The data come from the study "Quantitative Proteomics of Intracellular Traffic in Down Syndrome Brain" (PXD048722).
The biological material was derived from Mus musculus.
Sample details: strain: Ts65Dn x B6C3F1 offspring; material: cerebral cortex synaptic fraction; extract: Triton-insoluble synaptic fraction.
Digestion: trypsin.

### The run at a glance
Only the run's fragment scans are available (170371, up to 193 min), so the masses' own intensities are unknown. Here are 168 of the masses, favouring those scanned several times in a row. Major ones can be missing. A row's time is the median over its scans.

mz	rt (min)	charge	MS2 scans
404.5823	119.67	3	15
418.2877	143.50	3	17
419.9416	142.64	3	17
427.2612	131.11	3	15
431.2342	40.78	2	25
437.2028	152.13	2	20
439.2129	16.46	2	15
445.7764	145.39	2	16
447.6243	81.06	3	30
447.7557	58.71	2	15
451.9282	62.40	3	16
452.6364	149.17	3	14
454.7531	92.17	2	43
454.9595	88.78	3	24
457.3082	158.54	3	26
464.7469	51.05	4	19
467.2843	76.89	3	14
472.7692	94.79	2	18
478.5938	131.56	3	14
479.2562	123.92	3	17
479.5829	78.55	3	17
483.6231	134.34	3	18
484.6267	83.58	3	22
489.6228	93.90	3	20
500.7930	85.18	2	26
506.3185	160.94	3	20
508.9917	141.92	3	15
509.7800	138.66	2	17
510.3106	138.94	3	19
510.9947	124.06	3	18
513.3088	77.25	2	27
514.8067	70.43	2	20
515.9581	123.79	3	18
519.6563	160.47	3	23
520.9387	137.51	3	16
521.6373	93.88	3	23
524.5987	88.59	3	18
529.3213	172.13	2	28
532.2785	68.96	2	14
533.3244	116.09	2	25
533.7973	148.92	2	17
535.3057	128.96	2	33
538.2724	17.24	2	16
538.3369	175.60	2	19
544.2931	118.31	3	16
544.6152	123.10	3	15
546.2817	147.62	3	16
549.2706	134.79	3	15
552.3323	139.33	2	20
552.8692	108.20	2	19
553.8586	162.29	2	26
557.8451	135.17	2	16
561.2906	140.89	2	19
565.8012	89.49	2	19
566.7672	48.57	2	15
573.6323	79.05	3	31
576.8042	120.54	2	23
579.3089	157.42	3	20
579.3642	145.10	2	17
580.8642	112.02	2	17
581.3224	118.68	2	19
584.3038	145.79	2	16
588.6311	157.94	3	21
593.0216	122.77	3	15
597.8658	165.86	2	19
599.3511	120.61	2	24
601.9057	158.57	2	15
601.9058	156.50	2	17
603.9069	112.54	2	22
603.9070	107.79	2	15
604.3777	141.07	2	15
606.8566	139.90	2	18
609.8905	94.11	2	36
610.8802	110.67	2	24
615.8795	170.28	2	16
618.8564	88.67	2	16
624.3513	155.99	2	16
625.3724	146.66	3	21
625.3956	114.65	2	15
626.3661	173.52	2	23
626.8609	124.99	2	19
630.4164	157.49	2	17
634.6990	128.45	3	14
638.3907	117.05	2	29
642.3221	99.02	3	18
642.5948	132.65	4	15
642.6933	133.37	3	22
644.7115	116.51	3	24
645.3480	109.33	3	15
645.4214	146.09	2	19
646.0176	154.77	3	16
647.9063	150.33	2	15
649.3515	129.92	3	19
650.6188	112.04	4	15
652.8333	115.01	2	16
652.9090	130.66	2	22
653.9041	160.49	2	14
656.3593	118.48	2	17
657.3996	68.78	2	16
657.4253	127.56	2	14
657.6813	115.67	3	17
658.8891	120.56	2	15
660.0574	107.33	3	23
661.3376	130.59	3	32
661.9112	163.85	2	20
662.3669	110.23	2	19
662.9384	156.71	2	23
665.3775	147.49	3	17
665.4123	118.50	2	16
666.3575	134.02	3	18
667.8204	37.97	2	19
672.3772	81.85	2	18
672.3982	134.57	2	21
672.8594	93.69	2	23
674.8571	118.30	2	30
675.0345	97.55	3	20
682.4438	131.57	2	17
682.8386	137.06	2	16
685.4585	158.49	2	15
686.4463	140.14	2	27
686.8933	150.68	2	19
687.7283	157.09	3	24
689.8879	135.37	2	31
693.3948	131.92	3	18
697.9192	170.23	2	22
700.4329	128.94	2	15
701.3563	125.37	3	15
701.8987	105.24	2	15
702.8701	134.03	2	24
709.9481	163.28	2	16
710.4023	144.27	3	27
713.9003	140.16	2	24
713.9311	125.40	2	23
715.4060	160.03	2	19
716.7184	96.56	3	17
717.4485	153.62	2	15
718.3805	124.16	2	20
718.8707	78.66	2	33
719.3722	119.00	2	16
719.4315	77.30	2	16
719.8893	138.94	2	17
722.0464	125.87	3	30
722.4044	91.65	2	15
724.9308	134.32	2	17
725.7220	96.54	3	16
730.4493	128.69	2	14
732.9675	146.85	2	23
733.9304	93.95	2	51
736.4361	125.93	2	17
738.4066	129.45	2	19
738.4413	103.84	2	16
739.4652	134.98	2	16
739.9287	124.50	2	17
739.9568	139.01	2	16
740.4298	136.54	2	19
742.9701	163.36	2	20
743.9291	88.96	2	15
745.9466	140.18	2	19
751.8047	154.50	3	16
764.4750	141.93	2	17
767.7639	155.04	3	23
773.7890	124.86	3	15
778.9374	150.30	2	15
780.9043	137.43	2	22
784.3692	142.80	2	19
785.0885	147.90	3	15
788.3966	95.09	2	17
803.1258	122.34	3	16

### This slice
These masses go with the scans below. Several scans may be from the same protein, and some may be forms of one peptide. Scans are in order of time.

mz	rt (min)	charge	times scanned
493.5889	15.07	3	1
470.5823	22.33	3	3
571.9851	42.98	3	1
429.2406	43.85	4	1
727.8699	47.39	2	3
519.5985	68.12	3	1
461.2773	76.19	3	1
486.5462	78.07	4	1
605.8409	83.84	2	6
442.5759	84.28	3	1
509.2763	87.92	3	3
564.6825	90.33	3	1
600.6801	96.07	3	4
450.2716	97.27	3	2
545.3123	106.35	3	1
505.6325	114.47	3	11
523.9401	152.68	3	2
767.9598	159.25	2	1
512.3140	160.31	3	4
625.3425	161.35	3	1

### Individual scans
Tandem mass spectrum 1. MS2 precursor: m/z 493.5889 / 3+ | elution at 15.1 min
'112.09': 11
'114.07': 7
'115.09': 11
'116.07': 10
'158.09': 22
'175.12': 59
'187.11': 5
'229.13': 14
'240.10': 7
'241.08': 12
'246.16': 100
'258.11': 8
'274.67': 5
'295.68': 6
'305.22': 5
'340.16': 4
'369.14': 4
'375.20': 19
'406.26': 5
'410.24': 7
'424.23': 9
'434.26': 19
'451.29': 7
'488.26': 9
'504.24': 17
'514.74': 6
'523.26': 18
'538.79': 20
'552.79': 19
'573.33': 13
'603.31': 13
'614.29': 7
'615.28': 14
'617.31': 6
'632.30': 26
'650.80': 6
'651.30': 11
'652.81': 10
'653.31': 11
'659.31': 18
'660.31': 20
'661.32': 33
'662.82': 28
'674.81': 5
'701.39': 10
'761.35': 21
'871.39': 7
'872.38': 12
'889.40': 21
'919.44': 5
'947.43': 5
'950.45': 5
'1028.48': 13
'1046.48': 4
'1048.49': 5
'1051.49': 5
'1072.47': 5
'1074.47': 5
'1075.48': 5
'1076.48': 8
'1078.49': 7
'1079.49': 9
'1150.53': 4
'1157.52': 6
Candidate peptides:
  [+304.2071]-ERQEQEEAR | 0.99
Ions assigned:
ion	m/z
R-NH3 immonium	112.09
y1-NH3	158.09
y1	175.12
y2-NH3	229.13
int. QE-H2O	240.10
y2	246.16
int. QE	258.11
b2²⁺	295.68
whole tag	305.22
y3	375.20
a1	406.26
b4²⁺	424.23
b1	434.26
b5²⁺	488.26
y4	504.24
y8-NH3²⁺	514.74
y8²⁺	523.26
b6²⁺	552.79
b2-NH3	573.33
y5-H2O	614.29
y5-NH3	615.28
b7²⁺	617.31
y5	632.30
b3-NH3	701.39
y6	761.35
y7-H2O	871.39
y7-NH3	872.38
y7	889.40
y8-NH3	1028.48

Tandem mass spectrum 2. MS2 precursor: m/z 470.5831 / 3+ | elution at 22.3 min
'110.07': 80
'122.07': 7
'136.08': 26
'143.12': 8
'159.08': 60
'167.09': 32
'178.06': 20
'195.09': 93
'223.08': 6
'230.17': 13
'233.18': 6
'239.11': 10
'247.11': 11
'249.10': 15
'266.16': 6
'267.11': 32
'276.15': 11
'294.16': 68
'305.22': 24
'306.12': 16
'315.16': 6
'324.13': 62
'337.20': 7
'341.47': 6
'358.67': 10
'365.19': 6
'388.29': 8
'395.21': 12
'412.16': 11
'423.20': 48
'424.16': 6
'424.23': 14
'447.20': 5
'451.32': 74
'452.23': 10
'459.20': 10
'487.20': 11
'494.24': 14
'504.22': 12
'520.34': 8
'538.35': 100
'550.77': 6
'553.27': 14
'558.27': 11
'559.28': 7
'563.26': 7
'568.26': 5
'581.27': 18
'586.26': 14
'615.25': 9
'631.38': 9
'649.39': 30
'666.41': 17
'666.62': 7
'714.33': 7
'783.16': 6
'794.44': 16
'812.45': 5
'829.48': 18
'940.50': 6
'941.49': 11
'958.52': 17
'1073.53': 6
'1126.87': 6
Candidate peptides:
  SAVGHEYQSK[+304.2071] | 0.99
Ions assigned:
ion	m/z
H immonium	110.07
Y immonium	136.08
b2	159.08
int. VGH	294.16
whole tag	305.22
int. GHE-H2O	306.12
int. GHE	324.13
int. AVGH	365.19
int. VGHE	423.20
a5	424.23
y1	451.32
b5	452.23
int. GHEY	487.20
y2-H2O	520.34
y2	538.35
a6	553.27
b6-H2O	563.26
b6	581.27
y3-NH3	649.39
y3	666.41
y4-NH3	812.45
y4	829.48
y5-H2O	940.50
y5-NH3	941.49
y5	958.52

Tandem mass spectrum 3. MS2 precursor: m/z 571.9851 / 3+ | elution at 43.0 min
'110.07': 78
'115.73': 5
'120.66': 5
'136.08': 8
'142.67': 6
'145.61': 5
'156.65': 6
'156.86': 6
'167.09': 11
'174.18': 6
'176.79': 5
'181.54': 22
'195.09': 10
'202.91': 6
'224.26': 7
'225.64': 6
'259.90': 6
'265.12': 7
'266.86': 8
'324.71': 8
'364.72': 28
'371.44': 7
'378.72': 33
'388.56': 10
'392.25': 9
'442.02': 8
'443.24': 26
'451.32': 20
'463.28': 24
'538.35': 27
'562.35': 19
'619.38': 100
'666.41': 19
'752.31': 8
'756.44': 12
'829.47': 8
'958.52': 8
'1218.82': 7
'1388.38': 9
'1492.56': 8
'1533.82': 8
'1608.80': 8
Against scan 2, the neutral mass is about 304.21 Da heavier. Recurring here: scan 2's y1, y2, y3, y4 and y5. Shifted by that mass: scan 2's b2 to 463.28, b5 to 756.44.
Candidate peptides:
  [+304.2071]-SAVGHEYQSK[+304.2071] | 0.99
Ions assigned:
ion	m/z
H immonium	110.07
Y immonium	136.08
int. GH-CO	167.09
int. GH	195.09
y3-H2O²⁺	324.71
b5²⁺	378.72
b1	392.25
b6²⁺	443.24
y1	451.32
b2	463.28
y2	538.35
b3	562.35
b4	619.38
y3	666.41
b5	756.44
y4	829.47
y5	958.52

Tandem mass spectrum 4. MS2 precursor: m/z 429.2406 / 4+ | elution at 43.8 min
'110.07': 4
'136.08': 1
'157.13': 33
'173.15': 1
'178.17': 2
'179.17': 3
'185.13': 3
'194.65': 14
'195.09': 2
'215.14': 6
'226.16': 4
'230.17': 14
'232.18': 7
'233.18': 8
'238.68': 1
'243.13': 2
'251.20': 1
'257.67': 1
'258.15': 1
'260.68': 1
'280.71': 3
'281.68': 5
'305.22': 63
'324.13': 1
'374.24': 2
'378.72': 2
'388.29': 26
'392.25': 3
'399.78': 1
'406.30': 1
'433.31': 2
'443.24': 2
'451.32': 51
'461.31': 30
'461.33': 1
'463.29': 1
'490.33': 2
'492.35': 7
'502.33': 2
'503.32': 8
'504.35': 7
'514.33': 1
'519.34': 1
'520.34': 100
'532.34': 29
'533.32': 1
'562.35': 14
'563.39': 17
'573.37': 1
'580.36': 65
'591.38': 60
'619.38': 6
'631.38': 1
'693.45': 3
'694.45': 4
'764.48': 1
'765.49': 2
The same neutral mass as scan 3, at another charge. The peaks in common include scan 3's b1, b2, b3, b4, b5²⁺, b6²⁺ and y1.
Candidate peptides:
  [+304.2071]-SAVGHEYQSK[+304.2071] | 0.99
Ions assigned:
ion	m/z
H immonium	110.07
Y immonium	136.08
y1²⁺	226.16
y2-H2O²⁺	260.68
whole tag	305.22
int. GHE	324.13
b5²⁺	378.72
b1	392.25
y1-H2O	433.31
b6²⁺	443.24
y1	451.32
b2	463.29
y2-H2O	520.34
b3	562.35
a4	591.38
b4	619.38

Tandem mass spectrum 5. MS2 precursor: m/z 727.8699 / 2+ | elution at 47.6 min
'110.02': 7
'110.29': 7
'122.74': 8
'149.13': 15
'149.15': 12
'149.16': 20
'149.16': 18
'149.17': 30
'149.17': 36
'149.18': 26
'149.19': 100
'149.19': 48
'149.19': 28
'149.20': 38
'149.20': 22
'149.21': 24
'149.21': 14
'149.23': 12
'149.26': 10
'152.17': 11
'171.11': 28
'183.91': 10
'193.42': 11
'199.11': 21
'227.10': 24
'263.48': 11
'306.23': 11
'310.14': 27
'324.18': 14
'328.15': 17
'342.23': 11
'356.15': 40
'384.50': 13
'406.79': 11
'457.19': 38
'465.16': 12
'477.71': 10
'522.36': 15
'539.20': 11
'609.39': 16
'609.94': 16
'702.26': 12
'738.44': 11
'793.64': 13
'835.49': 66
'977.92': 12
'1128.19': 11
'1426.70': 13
Candidate peptides:
  TPEEYPESAK[+304.2071] | 0.99
Ions assigned:
ion	m/z
a2	171.11
b2	199.11
b3-H2O	310.14
b3	328.15
int. PEE	356.15
b4	457.19
y2	522.36
y3	609.39
y4	738.44
y5	835.49

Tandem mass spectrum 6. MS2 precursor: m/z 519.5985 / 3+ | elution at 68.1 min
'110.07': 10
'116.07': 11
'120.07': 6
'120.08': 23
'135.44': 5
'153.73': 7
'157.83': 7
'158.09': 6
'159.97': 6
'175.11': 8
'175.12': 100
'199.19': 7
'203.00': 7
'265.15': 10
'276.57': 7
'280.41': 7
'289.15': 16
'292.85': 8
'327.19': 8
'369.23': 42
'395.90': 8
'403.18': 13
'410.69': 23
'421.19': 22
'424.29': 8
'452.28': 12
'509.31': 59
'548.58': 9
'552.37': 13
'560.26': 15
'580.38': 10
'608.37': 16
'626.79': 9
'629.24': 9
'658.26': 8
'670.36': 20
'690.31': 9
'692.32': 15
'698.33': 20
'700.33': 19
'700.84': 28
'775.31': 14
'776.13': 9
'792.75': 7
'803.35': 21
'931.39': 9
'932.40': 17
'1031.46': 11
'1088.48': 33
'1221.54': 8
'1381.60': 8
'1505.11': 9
Candidate peptides:
  [+304.2071]-FGVEQDRMDR | 0.99
Ions assigned:
ion	m/z
F immonium	120.08
y1-NH3	158.09
y1	175.12
y4²⁺	289.15
y3-H2O	403.18
y6²⁺	410.69
y3	421.19
a1	424.29
b1	452.28
b2	509.31
y4-NH3	560.26
a3	580.38
b3	608.37
y5	692.32
y6-NH3	803.35
y7-NH3	932.40
y8-NH3	1031.46
y9-NH3	1088.48

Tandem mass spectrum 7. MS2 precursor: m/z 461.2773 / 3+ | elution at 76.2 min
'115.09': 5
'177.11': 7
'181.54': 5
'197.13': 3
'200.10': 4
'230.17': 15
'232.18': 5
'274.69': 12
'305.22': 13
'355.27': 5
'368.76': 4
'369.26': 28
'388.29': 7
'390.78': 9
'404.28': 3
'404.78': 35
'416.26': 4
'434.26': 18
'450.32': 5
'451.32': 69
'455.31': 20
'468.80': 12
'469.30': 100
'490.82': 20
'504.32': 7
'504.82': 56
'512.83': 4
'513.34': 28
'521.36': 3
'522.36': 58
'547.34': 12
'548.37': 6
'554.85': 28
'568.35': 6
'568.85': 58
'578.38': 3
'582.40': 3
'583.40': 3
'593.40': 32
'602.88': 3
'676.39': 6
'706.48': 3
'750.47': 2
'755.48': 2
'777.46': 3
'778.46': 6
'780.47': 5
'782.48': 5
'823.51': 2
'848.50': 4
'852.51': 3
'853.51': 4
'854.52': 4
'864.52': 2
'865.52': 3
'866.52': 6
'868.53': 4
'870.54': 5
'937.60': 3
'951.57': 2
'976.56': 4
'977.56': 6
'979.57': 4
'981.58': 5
Candidate peptides:
  [+304.2071]-ELETGPK[+304.2071] | 0.90
Ions assigned:
ion	m/z
y2²⁺	274.69
whole tag	305.22
b1	434.26
y1	451.32
b2	547.34
y2	548.37
b3	676.39

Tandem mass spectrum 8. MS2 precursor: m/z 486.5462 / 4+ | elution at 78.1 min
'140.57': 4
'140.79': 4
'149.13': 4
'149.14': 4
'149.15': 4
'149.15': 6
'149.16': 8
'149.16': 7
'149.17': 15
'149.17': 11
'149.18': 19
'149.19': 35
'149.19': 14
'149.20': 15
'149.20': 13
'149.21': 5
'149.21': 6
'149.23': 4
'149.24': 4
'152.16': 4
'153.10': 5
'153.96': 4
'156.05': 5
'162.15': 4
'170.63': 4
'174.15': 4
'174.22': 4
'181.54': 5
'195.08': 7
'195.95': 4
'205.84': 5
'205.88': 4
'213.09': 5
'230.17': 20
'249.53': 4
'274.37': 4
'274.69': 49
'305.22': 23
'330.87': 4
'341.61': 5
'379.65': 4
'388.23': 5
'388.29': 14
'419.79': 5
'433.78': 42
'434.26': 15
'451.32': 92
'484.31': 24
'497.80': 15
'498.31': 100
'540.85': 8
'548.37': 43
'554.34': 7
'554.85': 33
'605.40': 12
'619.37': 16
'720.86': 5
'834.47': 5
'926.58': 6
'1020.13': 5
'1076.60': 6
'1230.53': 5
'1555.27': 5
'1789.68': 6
Against scan 7, the neutral mass is about 561.35 Da heavier. Recurring here: scan 7's b1, y1, y2 and y2²⁺.
Candidate peptides:
  [+304.2071]-EK[+304.2071]ELETGPK[+304.2071] | 0.99
Ions assigned:
ion	m/z
y2²⁺	274.69
whole tag	305.22
b2²⁺	433.78
b1	434.26
y1	451.32
b3²⁺	498.31
y2	548.37
b4²⁺	554.85
y3	605.40
b5²⁺	619.37

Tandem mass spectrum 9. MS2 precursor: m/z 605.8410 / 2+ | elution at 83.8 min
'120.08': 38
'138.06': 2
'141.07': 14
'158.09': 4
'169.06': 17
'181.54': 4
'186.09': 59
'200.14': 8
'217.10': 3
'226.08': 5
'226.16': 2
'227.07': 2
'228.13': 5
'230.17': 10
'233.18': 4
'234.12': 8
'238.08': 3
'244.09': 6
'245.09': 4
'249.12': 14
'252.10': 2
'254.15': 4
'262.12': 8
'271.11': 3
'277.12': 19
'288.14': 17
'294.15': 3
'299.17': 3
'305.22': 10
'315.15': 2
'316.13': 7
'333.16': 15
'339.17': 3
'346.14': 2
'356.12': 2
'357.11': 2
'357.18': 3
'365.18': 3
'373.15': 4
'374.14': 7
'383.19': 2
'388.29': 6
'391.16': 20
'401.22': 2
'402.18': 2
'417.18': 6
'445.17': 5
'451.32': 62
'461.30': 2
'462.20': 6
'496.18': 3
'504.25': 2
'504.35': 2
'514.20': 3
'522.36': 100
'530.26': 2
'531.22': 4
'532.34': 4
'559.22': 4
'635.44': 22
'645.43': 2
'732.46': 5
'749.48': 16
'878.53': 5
Candidate peptides:
  ANFENLAK[+304.2071] | 0.99
Ions assigned:
ion	m/z
F immonium	120.08
a2	158.09
b2-NH3	169.06
b2	186.09
int. NL-CO	200.14
int. EN-H2O	226.08
int. NL	228.13
int. NF-CO	234.12
int. EN	244.09
int. FE-CO	249.12
int. NF	262.12
int. FE	277.12
int. NLA	299.17
whole tag	305.22
b3-H2O	315.15
b3-NH3	316.13
b3	333.16
int. ENL-H2O	339.17
int. ENL	357.18
int. NFE-H2O	373.15
int. NFE	391.16
b4-NH3	445.17
y1	451.32
b4	462.20
int. FENL	504.25
y2-H2O	504.35
y2	522.36
b5-NH3	559.22
y3	635.44
y4-NH3	732.46
y4	749.48
y5	878.53

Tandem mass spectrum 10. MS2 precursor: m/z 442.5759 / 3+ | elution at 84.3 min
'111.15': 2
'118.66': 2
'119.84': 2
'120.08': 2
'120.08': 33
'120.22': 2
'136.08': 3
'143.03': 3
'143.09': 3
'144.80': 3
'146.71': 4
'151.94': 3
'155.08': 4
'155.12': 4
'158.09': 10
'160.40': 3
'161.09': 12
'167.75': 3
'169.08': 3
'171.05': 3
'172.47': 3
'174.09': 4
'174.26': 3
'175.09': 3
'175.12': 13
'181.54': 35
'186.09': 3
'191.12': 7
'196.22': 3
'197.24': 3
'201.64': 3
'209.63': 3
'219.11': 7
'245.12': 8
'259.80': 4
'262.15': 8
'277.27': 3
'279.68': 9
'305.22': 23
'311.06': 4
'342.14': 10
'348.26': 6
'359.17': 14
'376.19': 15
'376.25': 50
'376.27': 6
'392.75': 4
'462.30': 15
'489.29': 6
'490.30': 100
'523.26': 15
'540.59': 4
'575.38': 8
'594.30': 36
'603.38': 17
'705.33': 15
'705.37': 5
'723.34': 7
Candidate peptides:
  [+304.2071]-ANIEAFNSR | 0.99
Ions assigned:
ion	m/z
F immonium	120.08
y1-NH3	158.09
y1	175.12
int. AF-CO	191.12
int. AF	219.11
y2-NH3	245.12
y2	262.15
whole tag	305.22
a1	348.26
y3-NH3	359.17
y3	376.19
b1	376.25
a2	462.30
b2	490.30
y4	523.26
a3	575.38
y5	594.30
b3	603.38
y6-H2O	705.33
y6	723.34

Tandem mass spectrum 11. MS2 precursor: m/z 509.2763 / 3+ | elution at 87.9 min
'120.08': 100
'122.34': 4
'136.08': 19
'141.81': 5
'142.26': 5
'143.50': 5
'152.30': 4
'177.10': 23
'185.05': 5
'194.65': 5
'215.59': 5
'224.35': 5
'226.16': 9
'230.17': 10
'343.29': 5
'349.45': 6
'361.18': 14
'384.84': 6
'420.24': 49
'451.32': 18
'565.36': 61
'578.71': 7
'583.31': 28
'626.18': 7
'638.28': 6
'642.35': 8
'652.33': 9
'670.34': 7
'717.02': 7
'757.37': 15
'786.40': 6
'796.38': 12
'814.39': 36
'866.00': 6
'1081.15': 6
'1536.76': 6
Candidate peptides:
  [+304.2071]-DYSSGFGGK[+304.2071] | 0.99
Ions assigned:
ion	m/z
F immonium	120.08
Y immonium	136.08
y1²⁺	226.16
b1	420.24
y1	451.32
y3	565.36
b2	583.31
a3	642.35
b3-H2O	652.33
b3	670.34
b4	757.37
a5	786.40
b5-H2O	796.38
b5	814.39

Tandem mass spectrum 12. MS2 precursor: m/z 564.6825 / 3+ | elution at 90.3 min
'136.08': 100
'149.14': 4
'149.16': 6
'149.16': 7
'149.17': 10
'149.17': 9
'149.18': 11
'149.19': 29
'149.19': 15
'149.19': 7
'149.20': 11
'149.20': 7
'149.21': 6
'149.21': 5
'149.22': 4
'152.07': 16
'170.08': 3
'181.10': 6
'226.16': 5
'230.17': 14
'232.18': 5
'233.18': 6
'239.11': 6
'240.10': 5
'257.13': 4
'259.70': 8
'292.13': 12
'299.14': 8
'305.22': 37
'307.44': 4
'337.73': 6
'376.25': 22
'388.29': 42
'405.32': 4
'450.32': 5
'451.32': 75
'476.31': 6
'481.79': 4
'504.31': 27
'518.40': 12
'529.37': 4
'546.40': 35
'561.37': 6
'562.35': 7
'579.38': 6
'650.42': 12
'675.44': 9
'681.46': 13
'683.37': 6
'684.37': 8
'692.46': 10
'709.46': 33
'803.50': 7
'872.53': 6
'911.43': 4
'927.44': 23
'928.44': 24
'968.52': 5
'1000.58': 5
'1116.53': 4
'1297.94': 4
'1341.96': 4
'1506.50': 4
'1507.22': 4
Candidate peptides:
  K[+304.2071]LYYQQLK[+304.2071] | 0.45
  K[+304.2071]LYYQLQK[+304.2071] | 0.10
The order of two neighbouring residues is in doubt.
Ions assigned, assuming the first:
ion	m/z
Y immonium	136.08
y1²⁺	226.16
whole tag	305.22
a1	405.32
y1	451.32
a2	518.40
b2-NH3	529.37
b2	546.40
y3-NH3	675.44
a3	681.46
y3	692.46
b3	709.46
y4-NH3	803.50
b4	872.53
b5	1000.58

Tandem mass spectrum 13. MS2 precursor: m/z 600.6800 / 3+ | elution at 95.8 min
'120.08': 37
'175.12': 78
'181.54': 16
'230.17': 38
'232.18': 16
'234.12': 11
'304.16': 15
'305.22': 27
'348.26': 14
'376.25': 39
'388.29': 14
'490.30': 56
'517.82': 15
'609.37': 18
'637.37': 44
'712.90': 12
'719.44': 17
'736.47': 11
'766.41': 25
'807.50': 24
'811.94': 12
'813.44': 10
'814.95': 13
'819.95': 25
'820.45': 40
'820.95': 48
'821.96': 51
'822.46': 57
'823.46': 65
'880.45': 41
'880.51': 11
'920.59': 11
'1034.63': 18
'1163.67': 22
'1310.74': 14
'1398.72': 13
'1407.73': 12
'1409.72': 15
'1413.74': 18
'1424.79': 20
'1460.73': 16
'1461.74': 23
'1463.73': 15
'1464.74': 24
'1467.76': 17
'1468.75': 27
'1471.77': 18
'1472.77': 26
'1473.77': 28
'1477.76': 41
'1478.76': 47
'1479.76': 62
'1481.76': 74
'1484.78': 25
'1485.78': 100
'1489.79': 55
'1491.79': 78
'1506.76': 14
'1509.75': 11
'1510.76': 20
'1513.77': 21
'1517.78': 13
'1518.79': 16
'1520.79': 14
Candidate peptides:
  [+304.2071]-ANFENLAK[+304.2071]ER | 0.99
Ions assigned:
ion	m/z
F immonium	120.08
y1	175.12
y2	304.16
whole tag	305.22
a1	348.26
b1	376.25
b2	490.30
y6²⁺	517.82
a3	609.37
b3	637.37
y9²⁺	712.90
y3-NH3	719.44
y3	736.47
b4	766.41
y4	807.50
b5	880.45
y5	920.59
y6	1034.63
y7	1163.67
y8	1310.74
y9	1424.79

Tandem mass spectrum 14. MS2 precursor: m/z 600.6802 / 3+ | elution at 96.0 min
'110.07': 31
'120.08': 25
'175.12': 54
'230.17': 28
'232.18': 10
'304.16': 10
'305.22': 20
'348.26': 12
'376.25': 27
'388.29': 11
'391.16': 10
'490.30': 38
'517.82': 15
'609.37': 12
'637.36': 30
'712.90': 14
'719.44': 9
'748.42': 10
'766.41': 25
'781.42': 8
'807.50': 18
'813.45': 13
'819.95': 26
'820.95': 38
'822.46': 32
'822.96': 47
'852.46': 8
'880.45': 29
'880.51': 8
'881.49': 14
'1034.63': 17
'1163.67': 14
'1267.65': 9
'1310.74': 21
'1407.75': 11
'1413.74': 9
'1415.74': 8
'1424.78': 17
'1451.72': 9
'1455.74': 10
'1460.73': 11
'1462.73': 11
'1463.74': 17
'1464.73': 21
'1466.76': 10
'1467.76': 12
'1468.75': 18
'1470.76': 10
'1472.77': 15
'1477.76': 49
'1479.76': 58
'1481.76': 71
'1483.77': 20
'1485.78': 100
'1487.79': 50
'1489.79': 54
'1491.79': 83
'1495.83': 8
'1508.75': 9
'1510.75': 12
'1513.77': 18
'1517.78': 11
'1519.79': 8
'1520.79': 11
The same precursor as scan 13 and at about the same time. Recurring here: that scan's y2, y4, y6, y6²⁺, y7, y8, y9 and y9²⁺.
Candidate peptides:
  [+304.2071]-ANFENLAK[+304.2071]ER | 0.99
Ions assigned:
ion	m/z
F immonium	120.08
y1	175.12
y2	304.16
whole tag	305.22
a1	348.26
b1	376.25
int. NFE	391.16
b2	490.30
y6²⁺	517.82
a3	609.37
b3	637.36
y9²⁺	712.90
y3-NH3	719.44
b4	766.41
y4	807.50
a5	852.46
b5	880.45
y6	1034.63
y7	1163.67
y8	1310.74
y9-NH3	1407.75
y9	1424.78

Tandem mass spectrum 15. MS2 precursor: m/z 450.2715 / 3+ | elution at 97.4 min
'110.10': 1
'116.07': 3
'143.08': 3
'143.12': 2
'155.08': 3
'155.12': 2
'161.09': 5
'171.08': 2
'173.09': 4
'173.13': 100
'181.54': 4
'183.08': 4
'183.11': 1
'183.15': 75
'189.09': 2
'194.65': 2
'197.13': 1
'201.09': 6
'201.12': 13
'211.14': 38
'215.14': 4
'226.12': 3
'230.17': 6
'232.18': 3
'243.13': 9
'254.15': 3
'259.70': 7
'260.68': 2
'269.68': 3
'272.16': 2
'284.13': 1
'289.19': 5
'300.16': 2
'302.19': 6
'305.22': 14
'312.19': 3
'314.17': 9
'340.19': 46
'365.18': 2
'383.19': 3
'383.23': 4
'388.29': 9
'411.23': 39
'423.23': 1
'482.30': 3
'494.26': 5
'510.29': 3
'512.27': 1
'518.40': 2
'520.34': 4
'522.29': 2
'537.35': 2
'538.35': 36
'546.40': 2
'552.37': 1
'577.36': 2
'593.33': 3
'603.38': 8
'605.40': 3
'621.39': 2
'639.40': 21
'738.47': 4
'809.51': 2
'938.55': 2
Candidate peptides:
  TVPIEAVTSK[+304.2071] | 0.99
Ions assigned:
ion	m/z
a2	173.13
b2-H2O	183.11
b2	201.12
int. AVT-H2O	254.15
y2-H2O²⁺	260.68
y2²⁺	269.68
int. AVT	272.16
int. EAV	300.16
whole tag	305.22
int. IEA	314.17
int. PIE	340.19
int. PIEA	411.23
int. PIEAV	510.29
y2-H2O	520.34
b5-H2O	522.29
y2	538.35
b6-H2O	593.33
y3-H2O	621.39
y3	639.40
y4	738.47
y5	809.51
y6	938.55

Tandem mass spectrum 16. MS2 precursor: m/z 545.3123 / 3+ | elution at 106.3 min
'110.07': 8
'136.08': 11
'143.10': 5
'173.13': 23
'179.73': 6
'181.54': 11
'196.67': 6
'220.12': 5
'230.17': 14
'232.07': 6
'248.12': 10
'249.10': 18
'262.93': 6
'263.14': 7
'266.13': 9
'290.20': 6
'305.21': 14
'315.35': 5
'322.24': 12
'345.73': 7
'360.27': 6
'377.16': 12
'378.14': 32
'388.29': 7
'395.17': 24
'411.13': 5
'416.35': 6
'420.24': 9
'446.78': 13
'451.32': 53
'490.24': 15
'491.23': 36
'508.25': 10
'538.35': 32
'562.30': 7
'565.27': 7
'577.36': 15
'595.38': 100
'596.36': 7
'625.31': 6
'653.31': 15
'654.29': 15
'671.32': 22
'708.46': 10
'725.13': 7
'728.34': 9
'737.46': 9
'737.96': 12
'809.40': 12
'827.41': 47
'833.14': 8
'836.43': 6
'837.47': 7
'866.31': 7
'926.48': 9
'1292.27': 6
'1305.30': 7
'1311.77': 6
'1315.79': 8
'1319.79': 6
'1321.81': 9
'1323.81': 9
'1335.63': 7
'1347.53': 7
Candidate peptides:
  QHELYVGVLGSK[+304.2071] | 0.99
Ions assigned:
ion	m/z
H immonium	110.07
Y immonium	136.08
b2-H2O	248.12
b2-NH3	249.10
int. YV	263.14
b2	266.13
whole tag	305.21
y4-H2O²⁺	345.73
b3-H2O	377.16
b3-NH3	378.14
b3	395.17
y1	451.32
b4-H2O	490.24
b4-NH3	491.23
b4	508.25
y2	538.35
y3-H2O	577.36
y3	595.38
b5-H2O	653.31
b5-NH3	654.29
b5	671.32
y4	708.46
b7-H2O	809.40
b7	827.41
b8	926.48

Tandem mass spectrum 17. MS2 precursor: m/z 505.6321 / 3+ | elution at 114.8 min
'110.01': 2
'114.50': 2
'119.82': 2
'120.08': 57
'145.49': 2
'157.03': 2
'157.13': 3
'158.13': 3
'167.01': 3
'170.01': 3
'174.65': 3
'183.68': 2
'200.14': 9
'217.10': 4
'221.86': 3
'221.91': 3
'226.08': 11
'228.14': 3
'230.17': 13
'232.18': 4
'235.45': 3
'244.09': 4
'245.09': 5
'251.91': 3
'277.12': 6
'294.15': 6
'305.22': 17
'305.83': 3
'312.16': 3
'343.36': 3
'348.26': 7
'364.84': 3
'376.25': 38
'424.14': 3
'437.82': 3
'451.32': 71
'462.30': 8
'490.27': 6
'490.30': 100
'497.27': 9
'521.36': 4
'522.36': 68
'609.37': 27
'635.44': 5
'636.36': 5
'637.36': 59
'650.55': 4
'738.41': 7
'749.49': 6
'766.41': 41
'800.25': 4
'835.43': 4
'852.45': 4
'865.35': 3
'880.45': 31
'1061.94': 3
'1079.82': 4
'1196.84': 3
Relative to scan 9, this peptide measures about 304.21 Da heavier. Recurring here: scan 9's y1, y2, y3 and y4. Moved by the same mass: scan 9's b2 to 490.30, b3 to 637.36, b4 to 766.41.
Candidate peptides:
  [+304.2071]-ANFENLAK[+304.2071] | 0.99
Ions assigned:
ion	m/z
F immonium	120.08
int. NL-CO	200.14
int. EN-H2O	226.08
int. NL	228.14
int. EN	244.09
int. FE	277.12
whole tag	305.22
a1	348.26
b1	376.25
y1	451.32
a2	462.30
b2	490.30
y2	522.36
a3	609.37
y3	635.44
b3	637.36
a4	738.41
y4	749.49
b4	766.41
a5	852.45
b5	880.45

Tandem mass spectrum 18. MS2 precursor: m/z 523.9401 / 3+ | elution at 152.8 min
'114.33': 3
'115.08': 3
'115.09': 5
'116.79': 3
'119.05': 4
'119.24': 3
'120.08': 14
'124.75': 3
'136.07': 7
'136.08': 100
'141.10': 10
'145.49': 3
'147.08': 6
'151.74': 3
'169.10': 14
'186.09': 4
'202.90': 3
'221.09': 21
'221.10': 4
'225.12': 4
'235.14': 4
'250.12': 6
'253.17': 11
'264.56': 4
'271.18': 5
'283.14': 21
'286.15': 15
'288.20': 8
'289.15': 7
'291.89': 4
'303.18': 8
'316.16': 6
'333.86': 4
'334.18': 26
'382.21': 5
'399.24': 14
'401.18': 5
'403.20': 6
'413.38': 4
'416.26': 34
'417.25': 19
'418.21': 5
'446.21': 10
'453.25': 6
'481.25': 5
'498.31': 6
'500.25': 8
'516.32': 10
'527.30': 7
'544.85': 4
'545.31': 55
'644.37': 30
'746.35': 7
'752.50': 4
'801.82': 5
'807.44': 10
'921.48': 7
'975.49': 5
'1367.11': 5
Candidate peptides:
  YGLFPANYVELRQ | 0.99
Ions assigned:
ion	m/z
F immonium	120.08
Y immonium	136.08
int. PA-CO	141.10
y1	147.08
int. PA	169.10
int. AN	186.09
b2	221.09
int. PAN	283.14
y2-NH3	286.15
y2	303.18
b3-H2O	316.16
b3	334.18
y3-NH3	399.24
y3	416.26
int. PANY	446.21
a4	453.25
b4	481.25
int. VELR	498.31
y4-H2O	527.30
y4	545.31
y5	644.37
b7-NH3	746.35
y6	807.44
y7	921.48
y8-NH3	975.49

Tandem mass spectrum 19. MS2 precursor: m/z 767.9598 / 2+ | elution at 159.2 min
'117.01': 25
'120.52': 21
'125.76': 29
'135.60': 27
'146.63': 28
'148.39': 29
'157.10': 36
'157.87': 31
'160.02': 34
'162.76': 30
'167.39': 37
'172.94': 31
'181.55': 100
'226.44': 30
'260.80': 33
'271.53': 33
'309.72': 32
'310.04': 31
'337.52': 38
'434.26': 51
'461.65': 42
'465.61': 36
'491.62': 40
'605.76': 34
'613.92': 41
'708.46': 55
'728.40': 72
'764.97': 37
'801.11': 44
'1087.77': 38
Candidate peptides:
  [+304.2071]-EFFVGLSK[+304.2071] | 0.90
Ions assigned:
ion	m/z
b1	434.26
y4	708.46
b3	728.40

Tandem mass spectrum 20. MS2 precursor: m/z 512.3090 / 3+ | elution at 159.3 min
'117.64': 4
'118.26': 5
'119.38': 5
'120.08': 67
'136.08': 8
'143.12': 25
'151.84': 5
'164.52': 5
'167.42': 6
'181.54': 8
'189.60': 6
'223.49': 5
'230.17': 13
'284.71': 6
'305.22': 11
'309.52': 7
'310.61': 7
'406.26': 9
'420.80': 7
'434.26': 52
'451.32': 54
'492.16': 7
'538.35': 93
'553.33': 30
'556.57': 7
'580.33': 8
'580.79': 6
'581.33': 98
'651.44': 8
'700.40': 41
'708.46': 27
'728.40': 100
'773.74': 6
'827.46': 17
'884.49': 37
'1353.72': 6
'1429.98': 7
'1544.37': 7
Same neutral mass as scan 19, in a different charge state and at about the same time. Recurring here: that scan's b1, b3 and y4.
Candidate peptides:
  [+304.2071]-EFFVGLSK[+304.2071] | 0.99
Ions assigned:
ion	m/z
F immonium	120.08
whole tag	305.22
a1	406.26
b1	434.26
y1	451.32
y2	538.35
a2	553.33
b2	581.33
y3	651.44
a3	700.40
y4	708.46
b3	728.40
b4	827.46
b5	884.49

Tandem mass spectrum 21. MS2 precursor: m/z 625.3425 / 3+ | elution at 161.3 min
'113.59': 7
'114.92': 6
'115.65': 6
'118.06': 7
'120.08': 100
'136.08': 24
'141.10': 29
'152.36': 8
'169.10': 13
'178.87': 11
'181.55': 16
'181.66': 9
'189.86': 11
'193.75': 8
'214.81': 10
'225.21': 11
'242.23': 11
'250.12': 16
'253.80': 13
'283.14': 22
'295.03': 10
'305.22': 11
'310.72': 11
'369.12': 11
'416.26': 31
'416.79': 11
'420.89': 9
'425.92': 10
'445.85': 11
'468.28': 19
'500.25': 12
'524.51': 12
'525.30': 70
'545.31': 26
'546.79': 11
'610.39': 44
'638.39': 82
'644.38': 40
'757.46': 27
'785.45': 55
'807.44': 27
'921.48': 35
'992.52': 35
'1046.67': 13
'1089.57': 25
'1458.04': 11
Compared with scan 18, the neutral mass is about 304.21 Da heavier. The peaks in common include scan 18's y3, y4, y5, y6 and y7. Moved by the same mass: scan 18's b2 to 525.30, b3 to 638.39, b4 to 785.45.
Candidate peptides:
  [+304.2071]-YGLFPANYVELRQ | 0.99
Ions assigned:
ion	m/z
F immonium	120.08
Y immonium	136.08
int. PA-CO	141.10
int. PA	169.10
int. PAN	283.14
whole tag	305.22
y3	416.26
b1	468.28
b2	525.30
y4	545.31
a3	610.39
b3	638.39
y5	644.38
a4	757.46
b4	785.45
y6	807.44
y7	921.48
y8	992.52
y9	1089.57

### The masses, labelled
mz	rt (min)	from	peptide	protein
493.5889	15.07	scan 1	[+304.2071]-ERQEQEEAR	Cttn
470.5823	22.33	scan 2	SAVGHEYQSK[+304.2071]	Cttn
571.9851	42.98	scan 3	[+304.2071]-SAVGHEYQSK[+304.2071]	Cttn
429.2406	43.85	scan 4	[+304.2071]-SAVGHEYQSK[+304.2071]	Cttn
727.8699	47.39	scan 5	TPEEYPESAK[+304.2071]	Ddah1
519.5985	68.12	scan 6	[+304.2071]-FGVEQDRMDR	Cttn
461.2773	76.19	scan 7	[+304.2071]-ELETGPK[+304.2071]	Cttn
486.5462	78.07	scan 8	[+304.2071]-EK[+304.2071]ELETGPK[+304.2071]	Cttn
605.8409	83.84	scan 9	ANFENLAK[+304.2071]	Cttn
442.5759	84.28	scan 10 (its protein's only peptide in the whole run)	[+304.2071]-ANIEAFNSR	Strip2 (rests on one peptide)
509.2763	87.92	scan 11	[+304.2071]-DYSSGFGGK[+304.2071]	Cttn
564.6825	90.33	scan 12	K[+304.2071]LYYQQLK[+304.2071] (only a guess)	Usp7, if the peptide is right
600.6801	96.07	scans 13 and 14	[+304.2071]-ANFENLAK[+304.2071]ER	Cttn
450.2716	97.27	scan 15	TVPIEAVTSK[+304.2071]	Cttn
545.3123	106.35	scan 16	QHELYVGVLGSK[+304.2071]	Ddah1
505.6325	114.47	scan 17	[+304.2071]-ANFENLAK[+304.2071]	Cttn
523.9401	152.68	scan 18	YGLFPANYVELRQ	Cttn
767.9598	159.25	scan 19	[+304.2071]-EFFVGLSK[+304.2071]	Ddah1 (or a close relative)
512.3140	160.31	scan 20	[+304.2071]-EFFVGLSK[+304.2071]	Ddah1 (or a close relative)
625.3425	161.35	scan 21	[+304.2071]-YGLFPANYVELRQ	Cttn

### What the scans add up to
- Scans 1, 2, 3, 4, 6, 7, 8, 9, 11, 13, 14, 15, 17, 18 and 21: 10 peptides of Src substrate cortactin (Cttn, Q60598). These scans cover residues 71-79, 88-107, 153-161, 337-346, 352-361, 380-388 and 534-546 of its 546 residues.
- Scans 5, 16, 19 and 20: 3 peptides of N(G),N(G)-dimethylarginine dimethylaminohydrolase 1 (Ddah1, Q9CWS0). These scans cover residues 46-57, 137-144 and 238-247 of its 285 residues. 1 of the peptides could also come from a close relative.